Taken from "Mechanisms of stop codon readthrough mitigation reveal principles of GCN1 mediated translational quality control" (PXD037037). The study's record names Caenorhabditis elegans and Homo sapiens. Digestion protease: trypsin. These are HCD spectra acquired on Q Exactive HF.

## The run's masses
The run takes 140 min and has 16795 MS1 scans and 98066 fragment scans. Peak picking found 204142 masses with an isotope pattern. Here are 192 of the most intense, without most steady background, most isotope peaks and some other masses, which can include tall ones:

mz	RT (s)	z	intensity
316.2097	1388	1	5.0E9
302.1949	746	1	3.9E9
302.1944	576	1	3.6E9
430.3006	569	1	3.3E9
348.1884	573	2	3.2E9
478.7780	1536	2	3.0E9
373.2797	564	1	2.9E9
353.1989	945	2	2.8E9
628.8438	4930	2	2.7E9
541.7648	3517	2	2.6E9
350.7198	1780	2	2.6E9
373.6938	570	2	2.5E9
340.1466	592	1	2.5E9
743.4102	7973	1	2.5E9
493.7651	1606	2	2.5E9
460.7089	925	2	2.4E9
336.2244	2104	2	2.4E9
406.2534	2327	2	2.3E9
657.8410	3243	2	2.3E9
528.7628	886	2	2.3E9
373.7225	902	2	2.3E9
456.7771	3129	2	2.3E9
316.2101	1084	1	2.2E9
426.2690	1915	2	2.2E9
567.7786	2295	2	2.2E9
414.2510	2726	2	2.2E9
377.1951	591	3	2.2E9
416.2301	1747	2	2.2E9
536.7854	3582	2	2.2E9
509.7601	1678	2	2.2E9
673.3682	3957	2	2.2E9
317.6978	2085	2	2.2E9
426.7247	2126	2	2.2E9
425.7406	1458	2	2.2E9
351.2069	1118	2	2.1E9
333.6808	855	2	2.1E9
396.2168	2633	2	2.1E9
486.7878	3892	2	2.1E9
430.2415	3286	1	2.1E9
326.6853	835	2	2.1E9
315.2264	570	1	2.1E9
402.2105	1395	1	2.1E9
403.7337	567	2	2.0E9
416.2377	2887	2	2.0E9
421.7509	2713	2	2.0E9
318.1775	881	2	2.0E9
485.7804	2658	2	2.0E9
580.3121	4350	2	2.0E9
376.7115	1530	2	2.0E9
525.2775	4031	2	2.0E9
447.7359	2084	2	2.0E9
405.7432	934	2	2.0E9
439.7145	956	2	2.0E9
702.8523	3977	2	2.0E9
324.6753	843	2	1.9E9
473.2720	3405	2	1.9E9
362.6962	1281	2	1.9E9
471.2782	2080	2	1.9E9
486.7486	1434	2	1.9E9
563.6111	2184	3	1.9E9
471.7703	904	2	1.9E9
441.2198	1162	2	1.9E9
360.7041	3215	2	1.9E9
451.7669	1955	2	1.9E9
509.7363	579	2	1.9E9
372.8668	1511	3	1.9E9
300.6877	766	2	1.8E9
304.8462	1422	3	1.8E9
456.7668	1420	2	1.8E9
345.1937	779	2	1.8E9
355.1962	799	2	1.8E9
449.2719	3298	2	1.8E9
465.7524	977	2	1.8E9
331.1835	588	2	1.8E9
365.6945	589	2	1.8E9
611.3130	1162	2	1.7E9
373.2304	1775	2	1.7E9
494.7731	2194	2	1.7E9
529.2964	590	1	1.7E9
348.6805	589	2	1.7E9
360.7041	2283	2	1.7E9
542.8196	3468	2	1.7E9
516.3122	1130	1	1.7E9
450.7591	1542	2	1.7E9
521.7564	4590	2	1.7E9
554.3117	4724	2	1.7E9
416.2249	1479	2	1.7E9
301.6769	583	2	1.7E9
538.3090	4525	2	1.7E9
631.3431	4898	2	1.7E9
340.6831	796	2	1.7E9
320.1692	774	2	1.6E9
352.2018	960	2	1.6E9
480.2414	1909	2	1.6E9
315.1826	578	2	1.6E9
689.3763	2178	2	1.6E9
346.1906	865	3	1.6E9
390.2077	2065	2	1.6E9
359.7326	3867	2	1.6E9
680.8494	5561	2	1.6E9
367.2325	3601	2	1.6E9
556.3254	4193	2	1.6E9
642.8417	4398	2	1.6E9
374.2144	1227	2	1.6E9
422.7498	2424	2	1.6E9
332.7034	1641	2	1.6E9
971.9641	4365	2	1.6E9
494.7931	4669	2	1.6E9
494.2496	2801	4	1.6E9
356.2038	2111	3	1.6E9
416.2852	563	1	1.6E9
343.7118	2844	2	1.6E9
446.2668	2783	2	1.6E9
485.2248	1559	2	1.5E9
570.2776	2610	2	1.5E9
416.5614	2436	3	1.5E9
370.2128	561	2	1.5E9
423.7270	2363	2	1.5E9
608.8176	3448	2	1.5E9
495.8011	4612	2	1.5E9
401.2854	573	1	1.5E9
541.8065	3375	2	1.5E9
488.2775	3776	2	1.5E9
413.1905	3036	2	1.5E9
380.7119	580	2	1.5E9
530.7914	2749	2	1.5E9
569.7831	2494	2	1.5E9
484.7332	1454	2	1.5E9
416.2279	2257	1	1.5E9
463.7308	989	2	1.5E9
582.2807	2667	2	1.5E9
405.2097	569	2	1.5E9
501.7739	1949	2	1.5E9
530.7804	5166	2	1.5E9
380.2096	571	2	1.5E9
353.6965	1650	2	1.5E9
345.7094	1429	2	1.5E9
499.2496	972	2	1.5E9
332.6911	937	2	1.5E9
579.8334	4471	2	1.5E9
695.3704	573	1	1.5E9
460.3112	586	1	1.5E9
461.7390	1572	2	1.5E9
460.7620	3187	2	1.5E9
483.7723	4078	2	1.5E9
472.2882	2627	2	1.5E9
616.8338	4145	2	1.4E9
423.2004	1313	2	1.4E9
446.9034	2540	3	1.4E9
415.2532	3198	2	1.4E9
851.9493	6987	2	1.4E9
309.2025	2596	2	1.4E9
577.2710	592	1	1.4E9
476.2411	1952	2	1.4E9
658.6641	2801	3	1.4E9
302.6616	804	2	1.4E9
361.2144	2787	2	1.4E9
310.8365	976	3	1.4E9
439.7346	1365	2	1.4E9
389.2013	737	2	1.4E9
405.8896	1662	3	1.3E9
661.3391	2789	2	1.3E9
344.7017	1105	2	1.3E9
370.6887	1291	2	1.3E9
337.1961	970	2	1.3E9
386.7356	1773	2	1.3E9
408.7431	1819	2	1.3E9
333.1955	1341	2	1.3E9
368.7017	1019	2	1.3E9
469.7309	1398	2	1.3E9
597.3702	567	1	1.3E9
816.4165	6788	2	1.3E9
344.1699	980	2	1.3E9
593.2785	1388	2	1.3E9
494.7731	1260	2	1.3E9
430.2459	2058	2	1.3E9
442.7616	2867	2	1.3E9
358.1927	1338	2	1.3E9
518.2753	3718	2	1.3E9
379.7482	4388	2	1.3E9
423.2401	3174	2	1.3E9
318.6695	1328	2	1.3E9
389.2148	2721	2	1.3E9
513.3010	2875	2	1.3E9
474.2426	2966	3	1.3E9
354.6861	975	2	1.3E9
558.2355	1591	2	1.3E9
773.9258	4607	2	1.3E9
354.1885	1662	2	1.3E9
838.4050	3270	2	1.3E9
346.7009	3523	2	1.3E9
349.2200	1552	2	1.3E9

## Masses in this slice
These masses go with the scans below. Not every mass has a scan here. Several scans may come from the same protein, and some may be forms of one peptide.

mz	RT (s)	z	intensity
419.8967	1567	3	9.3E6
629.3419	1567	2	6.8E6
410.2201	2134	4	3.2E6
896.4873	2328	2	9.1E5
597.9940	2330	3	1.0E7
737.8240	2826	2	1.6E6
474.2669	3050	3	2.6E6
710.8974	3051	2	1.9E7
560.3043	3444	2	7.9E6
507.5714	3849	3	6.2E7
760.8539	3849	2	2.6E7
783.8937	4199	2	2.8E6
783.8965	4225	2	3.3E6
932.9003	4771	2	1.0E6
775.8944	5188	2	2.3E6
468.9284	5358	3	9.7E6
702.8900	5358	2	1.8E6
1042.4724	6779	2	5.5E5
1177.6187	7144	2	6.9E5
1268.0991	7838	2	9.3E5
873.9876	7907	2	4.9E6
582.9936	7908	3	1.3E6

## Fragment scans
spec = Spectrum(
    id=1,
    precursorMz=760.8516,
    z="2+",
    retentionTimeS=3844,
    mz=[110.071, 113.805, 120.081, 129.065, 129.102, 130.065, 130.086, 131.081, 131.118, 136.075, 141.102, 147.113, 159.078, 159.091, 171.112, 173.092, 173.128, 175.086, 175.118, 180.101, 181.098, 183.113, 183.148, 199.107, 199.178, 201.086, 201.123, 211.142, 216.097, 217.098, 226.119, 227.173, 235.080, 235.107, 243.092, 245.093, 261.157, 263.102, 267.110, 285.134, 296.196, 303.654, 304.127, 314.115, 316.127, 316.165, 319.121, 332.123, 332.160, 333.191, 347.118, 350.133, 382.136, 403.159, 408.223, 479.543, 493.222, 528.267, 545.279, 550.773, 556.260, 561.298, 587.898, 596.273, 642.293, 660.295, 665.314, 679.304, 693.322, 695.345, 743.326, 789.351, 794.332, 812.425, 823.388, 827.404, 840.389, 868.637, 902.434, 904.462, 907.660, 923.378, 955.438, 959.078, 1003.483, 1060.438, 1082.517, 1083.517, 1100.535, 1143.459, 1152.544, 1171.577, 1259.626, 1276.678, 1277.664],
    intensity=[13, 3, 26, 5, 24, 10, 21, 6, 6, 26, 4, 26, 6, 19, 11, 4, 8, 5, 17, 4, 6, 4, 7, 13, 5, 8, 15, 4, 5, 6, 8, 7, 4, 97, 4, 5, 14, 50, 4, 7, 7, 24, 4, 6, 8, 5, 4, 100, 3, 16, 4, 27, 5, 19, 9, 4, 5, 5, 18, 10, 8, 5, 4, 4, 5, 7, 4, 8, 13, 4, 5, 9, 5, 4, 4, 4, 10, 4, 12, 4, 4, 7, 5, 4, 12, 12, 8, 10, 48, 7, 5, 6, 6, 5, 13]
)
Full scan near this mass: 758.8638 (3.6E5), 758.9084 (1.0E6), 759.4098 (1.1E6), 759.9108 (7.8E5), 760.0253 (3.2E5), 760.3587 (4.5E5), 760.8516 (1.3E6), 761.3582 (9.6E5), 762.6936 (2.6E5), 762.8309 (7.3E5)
Likeliest peptide: DFSAPTLEDHFNK
P(correct): 99%
Fragment ions:
b3-H2O: 332.123
a2: 235.107
b2: 263.102
y9: 1100.535
b3: 350.133
imm(F): 120.081
y1: 147.113
y1-H2O: 129.102
y1-NH3: 130.086
b4-H2O: 403.159
y4: 545.279
y2: 261.157
internal PTLEDH: 693.322
imm(H): 110.071
internal PT: 199.107
y7: 902.434
y8: 1003.483
internal PT-CO: 171.112
y9-NH3: 1083.517
y9^2+: 550.773
y3: 408.223
y6: 789.351
y9-H2O: 1082.517
internal PTLED: 556.260
internal HF: 285.134
internal SA-CO: 131.081
internal SA: 159.078
internal PT-H2O: 181.098
y10: 1171.577
b2-H2O: 245.093
internal EDH: 382.136
y5-H2O: 642.293

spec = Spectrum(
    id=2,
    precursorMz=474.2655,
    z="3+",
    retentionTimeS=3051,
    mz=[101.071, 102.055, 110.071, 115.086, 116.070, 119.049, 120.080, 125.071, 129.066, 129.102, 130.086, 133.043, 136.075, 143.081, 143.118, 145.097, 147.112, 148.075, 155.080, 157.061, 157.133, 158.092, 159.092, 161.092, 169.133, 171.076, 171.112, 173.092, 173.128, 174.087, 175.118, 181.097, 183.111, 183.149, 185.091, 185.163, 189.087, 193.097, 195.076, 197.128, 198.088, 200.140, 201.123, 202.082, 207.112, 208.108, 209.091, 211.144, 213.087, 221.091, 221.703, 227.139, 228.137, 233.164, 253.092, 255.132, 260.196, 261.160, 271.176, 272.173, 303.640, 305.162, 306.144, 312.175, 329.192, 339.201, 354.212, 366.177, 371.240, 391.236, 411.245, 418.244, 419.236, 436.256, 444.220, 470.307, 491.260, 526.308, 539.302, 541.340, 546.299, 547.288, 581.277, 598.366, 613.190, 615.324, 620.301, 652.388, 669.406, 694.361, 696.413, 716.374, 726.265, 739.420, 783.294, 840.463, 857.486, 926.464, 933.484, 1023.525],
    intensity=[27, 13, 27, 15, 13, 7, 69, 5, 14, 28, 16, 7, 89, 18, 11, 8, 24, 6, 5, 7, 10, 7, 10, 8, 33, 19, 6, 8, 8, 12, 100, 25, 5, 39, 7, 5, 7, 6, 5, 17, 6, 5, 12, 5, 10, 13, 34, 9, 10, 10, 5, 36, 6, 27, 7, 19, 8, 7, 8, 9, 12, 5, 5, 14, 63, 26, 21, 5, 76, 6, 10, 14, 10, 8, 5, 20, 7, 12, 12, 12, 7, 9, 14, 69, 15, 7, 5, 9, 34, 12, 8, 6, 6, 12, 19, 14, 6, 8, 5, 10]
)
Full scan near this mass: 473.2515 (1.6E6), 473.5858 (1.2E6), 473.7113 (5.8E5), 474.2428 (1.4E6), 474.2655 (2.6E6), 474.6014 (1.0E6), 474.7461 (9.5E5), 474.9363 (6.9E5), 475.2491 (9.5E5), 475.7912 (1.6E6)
Likeliest peptide: QPPIQSTAGAVPVR
P(correct): 99%
Fragment ions:
y1: 175.118
y3: 371.240
y6: 598.366
y7: 669.406
b2-NH3: 209.091
a1: 101.071
internal PIQ: 339.201
y3-NH3: 354.212
y4: 470.307
b4-H2O: 418.244
y9-NH3: 840.463
b2-H2O: 208.108
y5: 541.340
b5-NH3: 547.288
y5^2+: 271.176
b4: 436.256
b5-H2O: 546.299
y1-NH3: 158.092
y9: 857.486
b10-H2O: 933.484
b3-H2O: 305.162
b3-NH3: 306.144
Probably mixed in: LFSTETSLQVHR (3+, m/z 473.25): b2 261.160, y2 312.175, y3 411.245, y4 539.302, y5 652.388, y6 739.420

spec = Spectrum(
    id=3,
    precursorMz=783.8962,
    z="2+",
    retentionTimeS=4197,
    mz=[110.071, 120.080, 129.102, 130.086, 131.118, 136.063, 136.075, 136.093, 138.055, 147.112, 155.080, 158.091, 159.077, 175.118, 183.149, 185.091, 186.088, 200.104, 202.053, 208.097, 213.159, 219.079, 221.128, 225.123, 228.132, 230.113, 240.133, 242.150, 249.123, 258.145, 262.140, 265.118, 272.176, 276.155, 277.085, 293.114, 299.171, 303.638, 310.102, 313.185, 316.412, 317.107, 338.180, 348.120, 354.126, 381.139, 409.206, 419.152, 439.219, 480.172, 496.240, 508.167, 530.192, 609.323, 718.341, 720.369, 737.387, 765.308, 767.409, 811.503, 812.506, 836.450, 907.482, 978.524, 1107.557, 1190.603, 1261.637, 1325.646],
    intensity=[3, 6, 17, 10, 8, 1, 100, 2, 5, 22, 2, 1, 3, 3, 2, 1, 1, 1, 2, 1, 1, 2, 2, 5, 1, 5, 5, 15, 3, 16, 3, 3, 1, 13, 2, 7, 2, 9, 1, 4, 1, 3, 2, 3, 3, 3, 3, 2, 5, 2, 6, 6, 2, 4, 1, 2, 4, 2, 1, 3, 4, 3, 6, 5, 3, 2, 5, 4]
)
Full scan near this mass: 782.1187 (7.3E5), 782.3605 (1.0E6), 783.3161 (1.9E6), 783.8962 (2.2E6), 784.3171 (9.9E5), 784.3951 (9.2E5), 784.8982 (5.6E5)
Likeliest peptide: IQAM[Oxidation]EAAVQLSFDK
P(correct): 99%
Fragment ions:
y1: 147.112
y1-H2O: 129.102
b2: 242.150
y1-NH3: 130.086
y4: 496.240
imm(F): 120.080
y8: 907.482
y12-CH4SO: 1261.637
b2-NH3: 225.123
y9: 978.524
b3: 313.185
y6: 737.387
y12: 1325.646
y5: 609.323
y2: 262.140
internal AM[Oxidation]E: 348.120
y10: 1107.557
y7: 836.450
y3: 409.206
internal AVQ: 299.171
y11-CH4SO: 1190.603
y13-H2O^2+: 718.341

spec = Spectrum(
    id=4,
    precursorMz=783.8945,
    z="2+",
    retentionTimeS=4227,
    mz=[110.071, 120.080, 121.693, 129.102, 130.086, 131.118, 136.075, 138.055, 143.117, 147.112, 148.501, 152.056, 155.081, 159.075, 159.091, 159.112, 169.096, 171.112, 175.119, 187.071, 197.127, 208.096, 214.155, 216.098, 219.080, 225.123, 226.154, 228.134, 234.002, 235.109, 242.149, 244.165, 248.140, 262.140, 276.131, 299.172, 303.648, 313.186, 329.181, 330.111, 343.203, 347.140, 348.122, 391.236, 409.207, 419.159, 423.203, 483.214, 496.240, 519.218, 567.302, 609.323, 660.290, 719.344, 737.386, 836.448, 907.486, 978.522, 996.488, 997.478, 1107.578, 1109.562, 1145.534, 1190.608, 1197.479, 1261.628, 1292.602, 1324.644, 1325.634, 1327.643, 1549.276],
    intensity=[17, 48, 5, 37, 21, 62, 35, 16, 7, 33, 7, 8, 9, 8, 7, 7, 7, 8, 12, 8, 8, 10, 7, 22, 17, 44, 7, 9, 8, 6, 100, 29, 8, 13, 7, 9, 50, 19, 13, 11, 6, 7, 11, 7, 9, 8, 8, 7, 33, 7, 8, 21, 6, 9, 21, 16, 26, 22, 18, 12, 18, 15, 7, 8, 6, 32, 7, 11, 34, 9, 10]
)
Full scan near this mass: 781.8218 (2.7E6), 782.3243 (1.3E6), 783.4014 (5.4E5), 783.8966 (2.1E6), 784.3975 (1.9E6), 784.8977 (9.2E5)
The same precursor as scan 3. Recurring here: that scan's y3, y4, y5, y6, y7, y8, y9 and y12.
Likeliest peptide: IQAM[Oxidation]EAAVQLSFDK
P(correct): 99%
Fragment ions:
b2: 242.149
imm(F): 120.080
b2-NH3: 225.123
y1-H2O: 129.102
y12: 1325.634
y4: 496.240
y1: 147.112
y8: 907.486
y9: 978.522
y1-NH3: 130.086
y5: 609.323
y6: 737.386
b3: 313.186
internal AM[Oxidation]: 219.080
y7: 836.448
y2: 262.140
internal QLS: 329.181
internal AM[Oxidation]E-H2O: 330.111
internal AM[Oxidation]E: 348.122
internal AVQ: 299.172
internal VQ: 228.134
y3: 409.207
internal AV: 171.112
internal AM[Oxidation]EA: 419.159
y11-CH4SO: 1190.608
a2: 214.155
internal QAM[Oxidation]: 347.140
internal AV-CO: 143.117
internal SF: 235.109

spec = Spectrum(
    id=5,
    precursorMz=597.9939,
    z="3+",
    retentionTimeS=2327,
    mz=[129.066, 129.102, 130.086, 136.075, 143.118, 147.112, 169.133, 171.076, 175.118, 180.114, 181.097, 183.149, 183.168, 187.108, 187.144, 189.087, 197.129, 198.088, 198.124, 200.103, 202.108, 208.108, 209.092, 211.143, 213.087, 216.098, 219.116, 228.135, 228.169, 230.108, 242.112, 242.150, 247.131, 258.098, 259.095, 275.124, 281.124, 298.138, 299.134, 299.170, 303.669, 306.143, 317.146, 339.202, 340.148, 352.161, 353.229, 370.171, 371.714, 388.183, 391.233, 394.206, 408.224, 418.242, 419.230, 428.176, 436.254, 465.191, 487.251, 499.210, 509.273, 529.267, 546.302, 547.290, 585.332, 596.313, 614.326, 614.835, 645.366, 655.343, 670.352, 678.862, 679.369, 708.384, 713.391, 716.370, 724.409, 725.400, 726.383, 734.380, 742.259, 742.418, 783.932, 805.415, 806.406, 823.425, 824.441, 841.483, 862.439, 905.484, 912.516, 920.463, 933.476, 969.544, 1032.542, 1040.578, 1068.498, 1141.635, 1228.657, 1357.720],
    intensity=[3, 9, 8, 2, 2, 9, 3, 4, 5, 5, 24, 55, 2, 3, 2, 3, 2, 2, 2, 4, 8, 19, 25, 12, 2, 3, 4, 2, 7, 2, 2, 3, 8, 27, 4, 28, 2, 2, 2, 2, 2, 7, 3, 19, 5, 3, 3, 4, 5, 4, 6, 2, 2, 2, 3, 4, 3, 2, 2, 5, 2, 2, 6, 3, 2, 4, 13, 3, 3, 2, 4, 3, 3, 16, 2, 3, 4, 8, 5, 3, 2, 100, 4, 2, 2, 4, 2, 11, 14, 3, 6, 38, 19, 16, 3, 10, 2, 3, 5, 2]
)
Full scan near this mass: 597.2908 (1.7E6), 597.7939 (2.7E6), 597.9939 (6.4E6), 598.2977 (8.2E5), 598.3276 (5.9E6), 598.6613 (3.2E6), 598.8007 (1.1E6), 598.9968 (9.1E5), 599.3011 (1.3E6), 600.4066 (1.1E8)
Compared with scan 2, this peptide measures about 371.19 Da heavier. The peaks in common include scan 2's b4. Shifted by that mass: that scan's y1 to 546.302 (y4 here), y3 to 742.418 (y6 here), y4 to 841.483 (y7 here), y5 to 912.516 (y8 here), y6 to 969.544 (y9 here).
Likeliest peptide: QPPIQSTAGAVPVRNEK
P(correct): 99%
Fragment ions:
y6: 742.418
internal PI-CO: 183.149
b2-NH3: 209.092
b10-H2O: 933.476
internal PIQ: 339.202
b2-H2O: 208.108
y9: 969.544
b9-H2O: 862.439
internal PI: 211.143
y7: 841.483
y10: 1040.578
y1-H2O: 129.102
y1: 147.112
y6-NH3: 725.400
y1-NH3: 130.086
b3-NH3: 306.143
y8: 912.516
y4: 546.302
y12: 1228.657
y6^2+: 371.714
internal PVRNE: 596.313
y6-H2O: 724.409
y13-NH3^2+: 670.352
internal AGA: 200.103
b8: 823.425
y15^2+: 783.932
internal QSTA: 388.183
internal ST-H2O: 171.076
b5-NH3: 547.290
internal QS: 216.098
b11-H2O: 1032.542
internal QST: 317.146
internal VP-CO: 169.133
y11: 1141.635
y12^2+: 614.835
internal AG: 129.066
b7-H2O: 734.380
y5: 645.366
internal PVR: 353.229
y13^2+ isotope: 679.369
b4-NH3: 419.230
internal IQ: 242.150
internal ST: 189.087
y13^2+: 678.862
b4: 436.254
b4-H2O: 418.242
a2: 198.124
internal QS-H2O: 198.088
internal VP: 197.129
internal QST-H2O: 299.134
b8-H2O: 805.415
b8-NH3: 806.406
internal GAV: 228.135
y4-NH3: 529.267
internal AGAV: 299.170

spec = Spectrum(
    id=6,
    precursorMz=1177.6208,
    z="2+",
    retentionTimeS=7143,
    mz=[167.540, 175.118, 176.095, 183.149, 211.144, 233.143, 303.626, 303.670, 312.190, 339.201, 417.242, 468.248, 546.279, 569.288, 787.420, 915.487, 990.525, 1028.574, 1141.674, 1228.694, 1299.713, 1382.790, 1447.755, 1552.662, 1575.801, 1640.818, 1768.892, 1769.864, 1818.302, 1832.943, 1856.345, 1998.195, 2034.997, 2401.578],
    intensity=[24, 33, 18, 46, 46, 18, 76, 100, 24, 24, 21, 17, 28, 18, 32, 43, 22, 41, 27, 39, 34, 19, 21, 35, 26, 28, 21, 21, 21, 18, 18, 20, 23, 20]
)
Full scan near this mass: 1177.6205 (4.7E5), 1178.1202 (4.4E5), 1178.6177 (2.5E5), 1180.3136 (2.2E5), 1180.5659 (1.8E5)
Likeliest peptide: PLTPLQEEM[Oxidation]ASLLQQIEIER
P(correct): 99%
Fragment ions:
a2: 183.149
b2: 211.144
y7: 915.487
y8: 1028.574
y10: 1228.694
y11: 1299.713
y1: 175.118
y6: 787.420
y4: 546.279
y9: 1141.674
y13: 1575.801
internal PLQ: 339.201
b3: 312.190
y3: 417.242
y15-CH4SO: 1768.892
y15: 1832.943
internal PLQE: 468.248

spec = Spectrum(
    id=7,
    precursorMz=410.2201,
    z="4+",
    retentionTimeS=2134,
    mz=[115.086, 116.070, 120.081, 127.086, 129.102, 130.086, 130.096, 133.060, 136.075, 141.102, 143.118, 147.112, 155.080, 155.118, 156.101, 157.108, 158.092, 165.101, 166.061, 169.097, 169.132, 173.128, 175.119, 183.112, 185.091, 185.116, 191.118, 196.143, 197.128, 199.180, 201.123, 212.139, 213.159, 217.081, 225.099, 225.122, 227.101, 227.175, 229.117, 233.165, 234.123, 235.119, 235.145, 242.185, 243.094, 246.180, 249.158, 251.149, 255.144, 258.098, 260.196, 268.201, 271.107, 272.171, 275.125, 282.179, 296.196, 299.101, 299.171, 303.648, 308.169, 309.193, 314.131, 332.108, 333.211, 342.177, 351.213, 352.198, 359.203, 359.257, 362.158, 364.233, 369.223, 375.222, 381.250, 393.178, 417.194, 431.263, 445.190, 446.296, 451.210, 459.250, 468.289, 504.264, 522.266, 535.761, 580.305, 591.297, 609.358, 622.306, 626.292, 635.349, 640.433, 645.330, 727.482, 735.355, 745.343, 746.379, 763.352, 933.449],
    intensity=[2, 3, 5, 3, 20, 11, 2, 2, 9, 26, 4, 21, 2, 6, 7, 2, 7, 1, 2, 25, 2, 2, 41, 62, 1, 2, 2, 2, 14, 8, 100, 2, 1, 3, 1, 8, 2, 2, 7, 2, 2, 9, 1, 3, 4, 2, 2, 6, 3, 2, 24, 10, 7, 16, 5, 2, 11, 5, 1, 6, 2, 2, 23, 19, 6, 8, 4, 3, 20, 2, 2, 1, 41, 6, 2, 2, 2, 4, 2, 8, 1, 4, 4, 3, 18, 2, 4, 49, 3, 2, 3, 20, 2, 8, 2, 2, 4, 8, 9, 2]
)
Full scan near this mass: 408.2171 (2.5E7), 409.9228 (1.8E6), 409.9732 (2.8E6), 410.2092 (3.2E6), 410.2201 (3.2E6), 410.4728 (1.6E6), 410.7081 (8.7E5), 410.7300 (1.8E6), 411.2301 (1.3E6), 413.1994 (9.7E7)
Likeliest peptide: unassigned

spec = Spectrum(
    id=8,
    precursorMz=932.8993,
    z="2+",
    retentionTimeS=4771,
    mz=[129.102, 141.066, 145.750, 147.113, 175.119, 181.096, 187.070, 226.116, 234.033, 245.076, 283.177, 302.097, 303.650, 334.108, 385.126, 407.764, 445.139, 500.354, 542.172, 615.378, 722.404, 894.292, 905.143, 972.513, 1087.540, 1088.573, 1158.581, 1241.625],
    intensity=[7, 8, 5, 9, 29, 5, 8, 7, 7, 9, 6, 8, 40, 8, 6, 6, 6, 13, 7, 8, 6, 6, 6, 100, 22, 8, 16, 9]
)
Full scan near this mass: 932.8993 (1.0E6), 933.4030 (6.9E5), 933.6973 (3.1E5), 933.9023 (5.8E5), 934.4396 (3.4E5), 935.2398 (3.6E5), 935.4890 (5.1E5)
Likeliest peptide: GEDEEM[Oxidation]ADPMEDVIIR
P(correct): 99%
Fragment ions:
y8: 972.513
y1: 175.119
y9: 1087.540
y10: 1158.581
y4: 500.354
internal ED: 245.076
y5: 615.378
b3: 302.097
b2: 187.070
internal M[Oxidation]AD: 334.108
b5-H2O: 542.172

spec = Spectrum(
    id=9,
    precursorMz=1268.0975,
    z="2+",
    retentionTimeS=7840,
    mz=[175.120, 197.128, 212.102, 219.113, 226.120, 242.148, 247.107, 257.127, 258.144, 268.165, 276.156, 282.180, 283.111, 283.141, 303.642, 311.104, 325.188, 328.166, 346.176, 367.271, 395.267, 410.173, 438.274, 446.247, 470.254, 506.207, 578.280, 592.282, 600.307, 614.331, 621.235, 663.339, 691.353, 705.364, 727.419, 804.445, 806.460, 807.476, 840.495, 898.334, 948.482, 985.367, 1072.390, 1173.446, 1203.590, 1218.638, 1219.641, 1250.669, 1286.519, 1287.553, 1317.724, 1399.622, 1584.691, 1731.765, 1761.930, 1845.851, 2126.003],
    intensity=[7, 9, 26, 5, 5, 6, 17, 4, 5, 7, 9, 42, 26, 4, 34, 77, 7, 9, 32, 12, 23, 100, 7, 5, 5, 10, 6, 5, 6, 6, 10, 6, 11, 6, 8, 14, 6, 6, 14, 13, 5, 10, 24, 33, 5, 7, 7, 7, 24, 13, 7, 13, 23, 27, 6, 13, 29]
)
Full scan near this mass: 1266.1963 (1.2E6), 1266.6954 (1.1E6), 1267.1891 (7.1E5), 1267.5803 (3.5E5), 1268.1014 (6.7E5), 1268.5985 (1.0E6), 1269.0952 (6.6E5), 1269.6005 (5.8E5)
Likeliest peptide: M[Oxidation]YVPALIFGQLLTSSNYDDDEK
P(correct): 99%
Fragment ions:
b3: 410.173
b2: 311.104
internal PAL: 282.180
y10: 1173.446
b3-CH4SO: 346.176
y19: 2126.003
y15: 1731.765
a2: 283.111
y9: 1072.390
y11: 1286.519
y14: 1584.691
b2-CH4SO: 247.107
b7: 804.445
y12: 1399.622
y7: 898.334
b6: 691.353
y4: 506.207
y5: 621.235
y8: 985.367
y2: 276.156
internal VP: 197.128
internal VPA: 268.165
internal QL: 242.148
y2-H2O: 258.144

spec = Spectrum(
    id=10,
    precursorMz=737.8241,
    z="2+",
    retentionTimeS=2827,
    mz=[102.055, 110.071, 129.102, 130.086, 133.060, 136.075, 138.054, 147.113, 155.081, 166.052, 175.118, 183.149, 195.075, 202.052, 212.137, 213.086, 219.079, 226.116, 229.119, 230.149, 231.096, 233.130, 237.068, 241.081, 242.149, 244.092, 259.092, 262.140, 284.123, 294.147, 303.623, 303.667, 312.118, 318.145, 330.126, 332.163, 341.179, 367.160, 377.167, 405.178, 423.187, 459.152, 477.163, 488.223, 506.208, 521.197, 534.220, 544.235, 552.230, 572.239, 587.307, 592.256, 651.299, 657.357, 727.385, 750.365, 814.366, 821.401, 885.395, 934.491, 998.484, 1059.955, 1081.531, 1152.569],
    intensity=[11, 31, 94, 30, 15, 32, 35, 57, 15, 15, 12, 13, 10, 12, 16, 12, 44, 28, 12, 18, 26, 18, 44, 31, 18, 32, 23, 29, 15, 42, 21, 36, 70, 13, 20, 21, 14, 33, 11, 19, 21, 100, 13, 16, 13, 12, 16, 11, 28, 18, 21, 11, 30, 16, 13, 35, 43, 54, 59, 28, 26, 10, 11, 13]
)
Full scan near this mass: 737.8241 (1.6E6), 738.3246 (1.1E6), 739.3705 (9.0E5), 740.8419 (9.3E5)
Likeliest peptide: EEAM[Oxidation]IAYVEEM[Oxidation]K
P(correct): 99%
Fragment ions:
b4-H2O: 459.152
y1-H2O: 129.102
b3-H2O: 312.118
y7: 885.395
y1: 147.113
y7-CH4SO: 821.401
internal AM[Oxidation]: 219.079
y6: 814.366
y2: 294.147
y6-CH4SO: 750.365
imm(Y): 136.075
b2-H2O: 241.081
y5: 651.299
y1-NH3: 130.086
y4: 552.230
a2: 231.096
y8: 998.484
b2: 259.092
internal AM[Oxidation]I: 332.163
y3: 423.187
b3: 330.126
y3-H2O: 405.178
b5-H2O: 572.239
y2-CH4SO: 230.149
y4-H2O: 534.220
b4: 477.163
internal VE: 229.119
a1: 102.055

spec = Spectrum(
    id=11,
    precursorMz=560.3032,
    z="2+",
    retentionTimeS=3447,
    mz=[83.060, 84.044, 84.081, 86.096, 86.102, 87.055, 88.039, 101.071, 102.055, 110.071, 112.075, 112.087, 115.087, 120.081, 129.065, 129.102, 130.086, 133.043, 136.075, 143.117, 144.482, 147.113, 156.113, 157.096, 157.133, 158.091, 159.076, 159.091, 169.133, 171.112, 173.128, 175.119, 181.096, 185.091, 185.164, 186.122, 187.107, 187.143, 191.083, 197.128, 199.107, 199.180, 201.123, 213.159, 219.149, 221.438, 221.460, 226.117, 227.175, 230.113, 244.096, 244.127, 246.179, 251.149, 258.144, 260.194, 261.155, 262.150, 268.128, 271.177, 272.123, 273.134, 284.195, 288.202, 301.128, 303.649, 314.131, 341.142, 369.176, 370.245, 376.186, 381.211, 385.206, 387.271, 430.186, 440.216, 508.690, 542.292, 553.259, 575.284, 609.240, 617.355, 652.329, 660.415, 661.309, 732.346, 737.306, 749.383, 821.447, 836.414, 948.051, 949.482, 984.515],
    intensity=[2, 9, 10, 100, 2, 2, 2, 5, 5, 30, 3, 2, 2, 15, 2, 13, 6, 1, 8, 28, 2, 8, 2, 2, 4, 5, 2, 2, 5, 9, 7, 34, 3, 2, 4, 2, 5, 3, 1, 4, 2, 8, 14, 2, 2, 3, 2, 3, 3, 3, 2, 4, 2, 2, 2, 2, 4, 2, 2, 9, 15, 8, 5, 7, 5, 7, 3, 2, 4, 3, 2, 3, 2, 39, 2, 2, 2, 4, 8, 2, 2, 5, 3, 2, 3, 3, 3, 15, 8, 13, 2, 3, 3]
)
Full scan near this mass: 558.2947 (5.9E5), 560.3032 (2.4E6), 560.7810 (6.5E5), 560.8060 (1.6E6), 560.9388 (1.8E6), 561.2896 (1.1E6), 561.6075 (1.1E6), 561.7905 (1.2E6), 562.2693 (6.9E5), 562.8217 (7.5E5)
Likeliest peptide: GIISPVGDAYK
P(correct): 99%
Fragment ions:
imm(L/I): 86.096
a2: 143.117
internal VGD: 272.123
y7: 749.383
y1-H2O: 129.102
y8: 836.414
imm(K-NH3): 84.081
b2: 171.112
y5: 553.259
imm(Y): 136.075
y1: 147.113
y1-NH3: 130.086
b3: 284.195
internal PVGD: 369.176
y3: 381.211
y6: 652.329
y7-NH3: 732.346
y9: 949.482
y5-H2O^2+: 268.128
internal PVGDA: 440.216
imm(D): 88.039

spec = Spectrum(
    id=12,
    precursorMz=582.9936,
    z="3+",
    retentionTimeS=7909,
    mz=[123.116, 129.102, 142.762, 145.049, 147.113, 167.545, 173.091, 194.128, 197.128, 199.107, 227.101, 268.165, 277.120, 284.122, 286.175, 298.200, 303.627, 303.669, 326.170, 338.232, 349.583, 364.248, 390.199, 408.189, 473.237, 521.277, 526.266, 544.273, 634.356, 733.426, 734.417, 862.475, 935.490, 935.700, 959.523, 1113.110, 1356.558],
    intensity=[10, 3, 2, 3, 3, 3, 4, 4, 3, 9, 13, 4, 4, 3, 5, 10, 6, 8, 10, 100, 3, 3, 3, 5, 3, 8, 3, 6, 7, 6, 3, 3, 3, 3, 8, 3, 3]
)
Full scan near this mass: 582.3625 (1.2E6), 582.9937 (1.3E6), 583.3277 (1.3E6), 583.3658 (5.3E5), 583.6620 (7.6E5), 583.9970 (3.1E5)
Likeliest peptide: EFITALIPEVILC[Carbamidomethyl]TK
P(correct): 99%
Fragment ions:
internal PEV: 326.170
y8: 959.523
y4: 521.277
y5: 634.356
y6: 733.426
b5-H2O: 544.273
y3: 408.189
internal ITA: 286.175
b2: 277.120
internal ITA-H2O: 268.165
y7: 862.475
b3: 390.199
y1-H2O: 129.102
b4-H2O: 473.237
y1: 147.113

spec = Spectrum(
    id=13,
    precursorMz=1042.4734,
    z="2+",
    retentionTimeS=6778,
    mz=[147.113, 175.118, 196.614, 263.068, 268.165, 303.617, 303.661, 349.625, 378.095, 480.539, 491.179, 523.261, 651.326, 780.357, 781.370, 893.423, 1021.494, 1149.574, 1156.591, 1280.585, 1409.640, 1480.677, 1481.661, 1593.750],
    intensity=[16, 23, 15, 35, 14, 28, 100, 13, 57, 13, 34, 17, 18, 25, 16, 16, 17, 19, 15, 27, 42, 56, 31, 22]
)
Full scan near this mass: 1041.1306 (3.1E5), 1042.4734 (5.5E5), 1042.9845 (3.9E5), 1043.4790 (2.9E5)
Likeliest peptide: M[Oxidation]DDLLAEMQQIEQSNFR
P(correct): 99%
Fragment ions:
b3: 378.095
y12: 1480.677
y11: 1409.640
b2: 263.068
b4: 491.179
y10: 1280.585
y6: 780.357
y1: 175.118
y13: 1593.750
y9: 1149.574
y5: 651.326
y4: 523.261
y8: 1021.494

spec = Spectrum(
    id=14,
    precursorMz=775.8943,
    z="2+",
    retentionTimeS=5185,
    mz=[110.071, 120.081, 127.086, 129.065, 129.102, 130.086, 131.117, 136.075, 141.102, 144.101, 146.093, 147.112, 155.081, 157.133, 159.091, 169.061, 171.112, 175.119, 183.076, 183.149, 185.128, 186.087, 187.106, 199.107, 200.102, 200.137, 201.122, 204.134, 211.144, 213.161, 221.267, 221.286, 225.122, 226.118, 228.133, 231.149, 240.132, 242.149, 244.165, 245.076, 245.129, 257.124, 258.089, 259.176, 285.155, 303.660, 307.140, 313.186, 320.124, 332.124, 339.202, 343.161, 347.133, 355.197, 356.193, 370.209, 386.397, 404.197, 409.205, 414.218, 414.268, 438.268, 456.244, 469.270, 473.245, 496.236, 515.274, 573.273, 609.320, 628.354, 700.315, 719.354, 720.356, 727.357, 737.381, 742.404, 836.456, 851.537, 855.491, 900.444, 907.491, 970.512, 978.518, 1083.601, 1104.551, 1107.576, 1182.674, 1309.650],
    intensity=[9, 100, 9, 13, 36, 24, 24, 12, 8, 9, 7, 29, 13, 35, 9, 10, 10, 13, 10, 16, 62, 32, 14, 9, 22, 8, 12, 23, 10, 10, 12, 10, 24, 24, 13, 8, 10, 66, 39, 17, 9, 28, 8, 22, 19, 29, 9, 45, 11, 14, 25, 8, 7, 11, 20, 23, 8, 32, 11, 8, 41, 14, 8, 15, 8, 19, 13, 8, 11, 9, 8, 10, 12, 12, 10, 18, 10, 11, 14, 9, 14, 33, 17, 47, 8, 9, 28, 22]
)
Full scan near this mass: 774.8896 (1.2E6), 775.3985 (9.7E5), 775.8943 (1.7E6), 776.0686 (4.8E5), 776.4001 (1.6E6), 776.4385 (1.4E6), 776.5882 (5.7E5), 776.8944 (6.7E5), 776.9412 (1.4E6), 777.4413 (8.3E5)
Relative to scan 4, the neutral mass is about 16.00 Da lighter. Recurring here: scan 4's y1, y3, y4, y5, y6, y7, y8 and y9. Moved by the same mass: scan 4's y12 to 1309.650.
Likeliest peptide: IQAMEAAVQLSFDK
P(correct): 99%
Fragment ions:
imm(F): 120.081
b2: 242.149
b3: 313.186
y1-H2O: 129.102
y1: 147.112
y1-NH3: 130.086
b2-NH3: 225.122
internal AAVQ: 370.209
y12: 1309.650
y4: 496.236
y9: 978.518
internal AME: 332.124
y8: 907.491
y6-NH3: 720.356
y5: 609.320
y3: 409.205
y6: 737.381
y7: 836.456
y13^2+: 719.354
y10: 1107.576
b5: 573.273

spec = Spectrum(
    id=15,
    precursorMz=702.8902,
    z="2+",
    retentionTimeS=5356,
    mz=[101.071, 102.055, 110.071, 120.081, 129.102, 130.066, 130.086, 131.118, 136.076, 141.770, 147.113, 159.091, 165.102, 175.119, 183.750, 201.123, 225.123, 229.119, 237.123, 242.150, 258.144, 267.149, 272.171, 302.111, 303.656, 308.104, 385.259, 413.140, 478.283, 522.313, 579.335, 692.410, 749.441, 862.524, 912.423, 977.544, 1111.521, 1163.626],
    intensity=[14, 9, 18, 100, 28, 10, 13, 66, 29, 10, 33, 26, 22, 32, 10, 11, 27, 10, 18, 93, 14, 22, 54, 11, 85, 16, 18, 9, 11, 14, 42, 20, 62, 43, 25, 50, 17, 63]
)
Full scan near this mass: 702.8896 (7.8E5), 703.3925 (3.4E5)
Likeliest peptide: LQWDLGLGHLPR
P(correct): 99%
Fragment ions:
b2: 242.150
y10: 1163.626
y7: 749.441
y2: 272.171
y9: 977.544
y8: 862.524
y5: 579.335
y1: 175.119
b2-NH3: 225.123
imm(W): 159.091
y6: 692.410
imm(H): 110.071
y3: 385.259
imm(Q): 101.071
y4: 522.313
internal WD: 302.111
internal DL-CO: 201.123
internal DL: 229.119

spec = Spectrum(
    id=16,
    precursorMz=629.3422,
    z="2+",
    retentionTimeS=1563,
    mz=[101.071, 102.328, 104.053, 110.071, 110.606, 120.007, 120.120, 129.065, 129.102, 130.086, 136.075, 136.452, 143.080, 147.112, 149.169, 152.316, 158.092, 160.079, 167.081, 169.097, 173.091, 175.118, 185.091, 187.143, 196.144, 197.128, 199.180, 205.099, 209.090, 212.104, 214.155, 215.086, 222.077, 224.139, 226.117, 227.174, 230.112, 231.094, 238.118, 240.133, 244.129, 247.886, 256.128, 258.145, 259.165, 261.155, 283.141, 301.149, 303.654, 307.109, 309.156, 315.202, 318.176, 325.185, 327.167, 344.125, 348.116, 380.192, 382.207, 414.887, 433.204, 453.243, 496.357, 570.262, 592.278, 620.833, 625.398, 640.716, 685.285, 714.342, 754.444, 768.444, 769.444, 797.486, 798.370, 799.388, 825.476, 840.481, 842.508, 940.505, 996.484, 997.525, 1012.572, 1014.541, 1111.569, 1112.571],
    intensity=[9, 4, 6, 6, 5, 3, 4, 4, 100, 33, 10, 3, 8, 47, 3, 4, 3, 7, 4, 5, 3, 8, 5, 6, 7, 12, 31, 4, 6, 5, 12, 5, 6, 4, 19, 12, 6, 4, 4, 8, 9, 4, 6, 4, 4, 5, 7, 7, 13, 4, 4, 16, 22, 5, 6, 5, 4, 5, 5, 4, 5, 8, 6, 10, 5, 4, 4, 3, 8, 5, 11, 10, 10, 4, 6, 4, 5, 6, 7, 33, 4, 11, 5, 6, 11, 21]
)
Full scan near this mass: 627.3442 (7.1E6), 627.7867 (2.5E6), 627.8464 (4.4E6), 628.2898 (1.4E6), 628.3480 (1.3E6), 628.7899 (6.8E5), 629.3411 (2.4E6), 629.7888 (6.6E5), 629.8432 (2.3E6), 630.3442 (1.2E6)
Likeliest peptide: LIIREEADGNK
P(correct): 99%
Fragment ions:
y1-H2O: 129.102
y1: 147.112
b8: 940.505
y1-NH3: 130.086
a2: 199.180
y3: 318.176
b2: 227.174
b10: 1111.569
b9: 997.525
b6: 754.444
y2-NH3: 244.129
y3-NH3: 301.149
b4: 496.357
y2: 261.155
y4: 433.204
b7: 825.476
precursor-NH3^2+: 620.833
a7: 797.486
b5: 625.398

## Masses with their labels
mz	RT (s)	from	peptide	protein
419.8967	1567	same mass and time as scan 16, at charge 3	LIIREEADGNK	RRP12
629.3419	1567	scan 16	LIIREEADGNK	RRP12
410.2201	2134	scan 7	unlabelled	-
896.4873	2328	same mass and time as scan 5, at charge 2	QPPIQSTAGAVPVRNEK	MFAP1
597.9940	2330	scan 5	QPPIQSTAGAVPVRNEK	MFAP1
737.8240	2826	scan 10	EEAM[Oxidation]IAYVEEM[Oxidation]K	ACBD5
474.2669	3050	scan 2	QPPIQSTAGAVPVR	MFAP1
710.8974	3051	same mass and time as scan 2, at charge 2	QPPIQSTAGAVPVR	MFAP1
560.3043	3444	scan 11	GIISPVGDAYK	NMNAT1
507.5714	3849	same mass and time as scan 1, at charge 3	DFSAPTLEDHFNK	MFAP1
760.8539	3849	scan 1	DFSAPTLEDHFNK	MFAP1
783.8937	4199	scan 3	IQAM[Oxidation]EAAVQLSFDK	GEMIN8
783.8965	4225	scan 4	IQAM[Oxidation]EAAVQLSFDK	GEMIN8
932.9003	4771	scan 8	GEDEEM[Oxidation]ADPMEDVIIR	RRP12
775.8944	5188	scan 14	IQAMEAAVQLSFDK	GEMIN8
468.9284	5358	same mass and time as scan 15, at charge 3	LQWDLGLGHLPR	RRP12
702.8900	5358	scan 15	LQWDLGLGHLPR	RRP12
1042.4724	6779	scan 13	M[Oxidation]DDLLAEMQQIEQSNFR	PEX5
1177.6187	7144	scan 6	PLTPLQEEM[Oxidation]ASLLQQIEIER	MRPL46
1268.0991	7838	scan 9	M[Oxidation]YVPALIFGQLLTSSNYDDDEK	TOP2A
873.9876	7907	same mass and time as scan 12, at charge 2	EFITALIPEVILC[Carbamidomethyl]TK	RRP12
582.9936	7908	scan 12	EFITALIPEVILC[Carbamidomethyl]TK	RRP12

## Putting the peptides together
- Scans 1, 2 and 5: 3 peptides of Microfibrillar-associated protein 1 (MFAP1, P55081, Homo sapiens). These scans cover residues 10-26 and 359-371 of its 439 residues.
- Scans 8, 12, 15 and 16: 4 peptides of RRP12-like protein (RRP12, Q5JTH9, Homo sapiens). These scans cover residues 404-415, 853-867, 1154-1164 and 1173-1188 of its 1297 residues.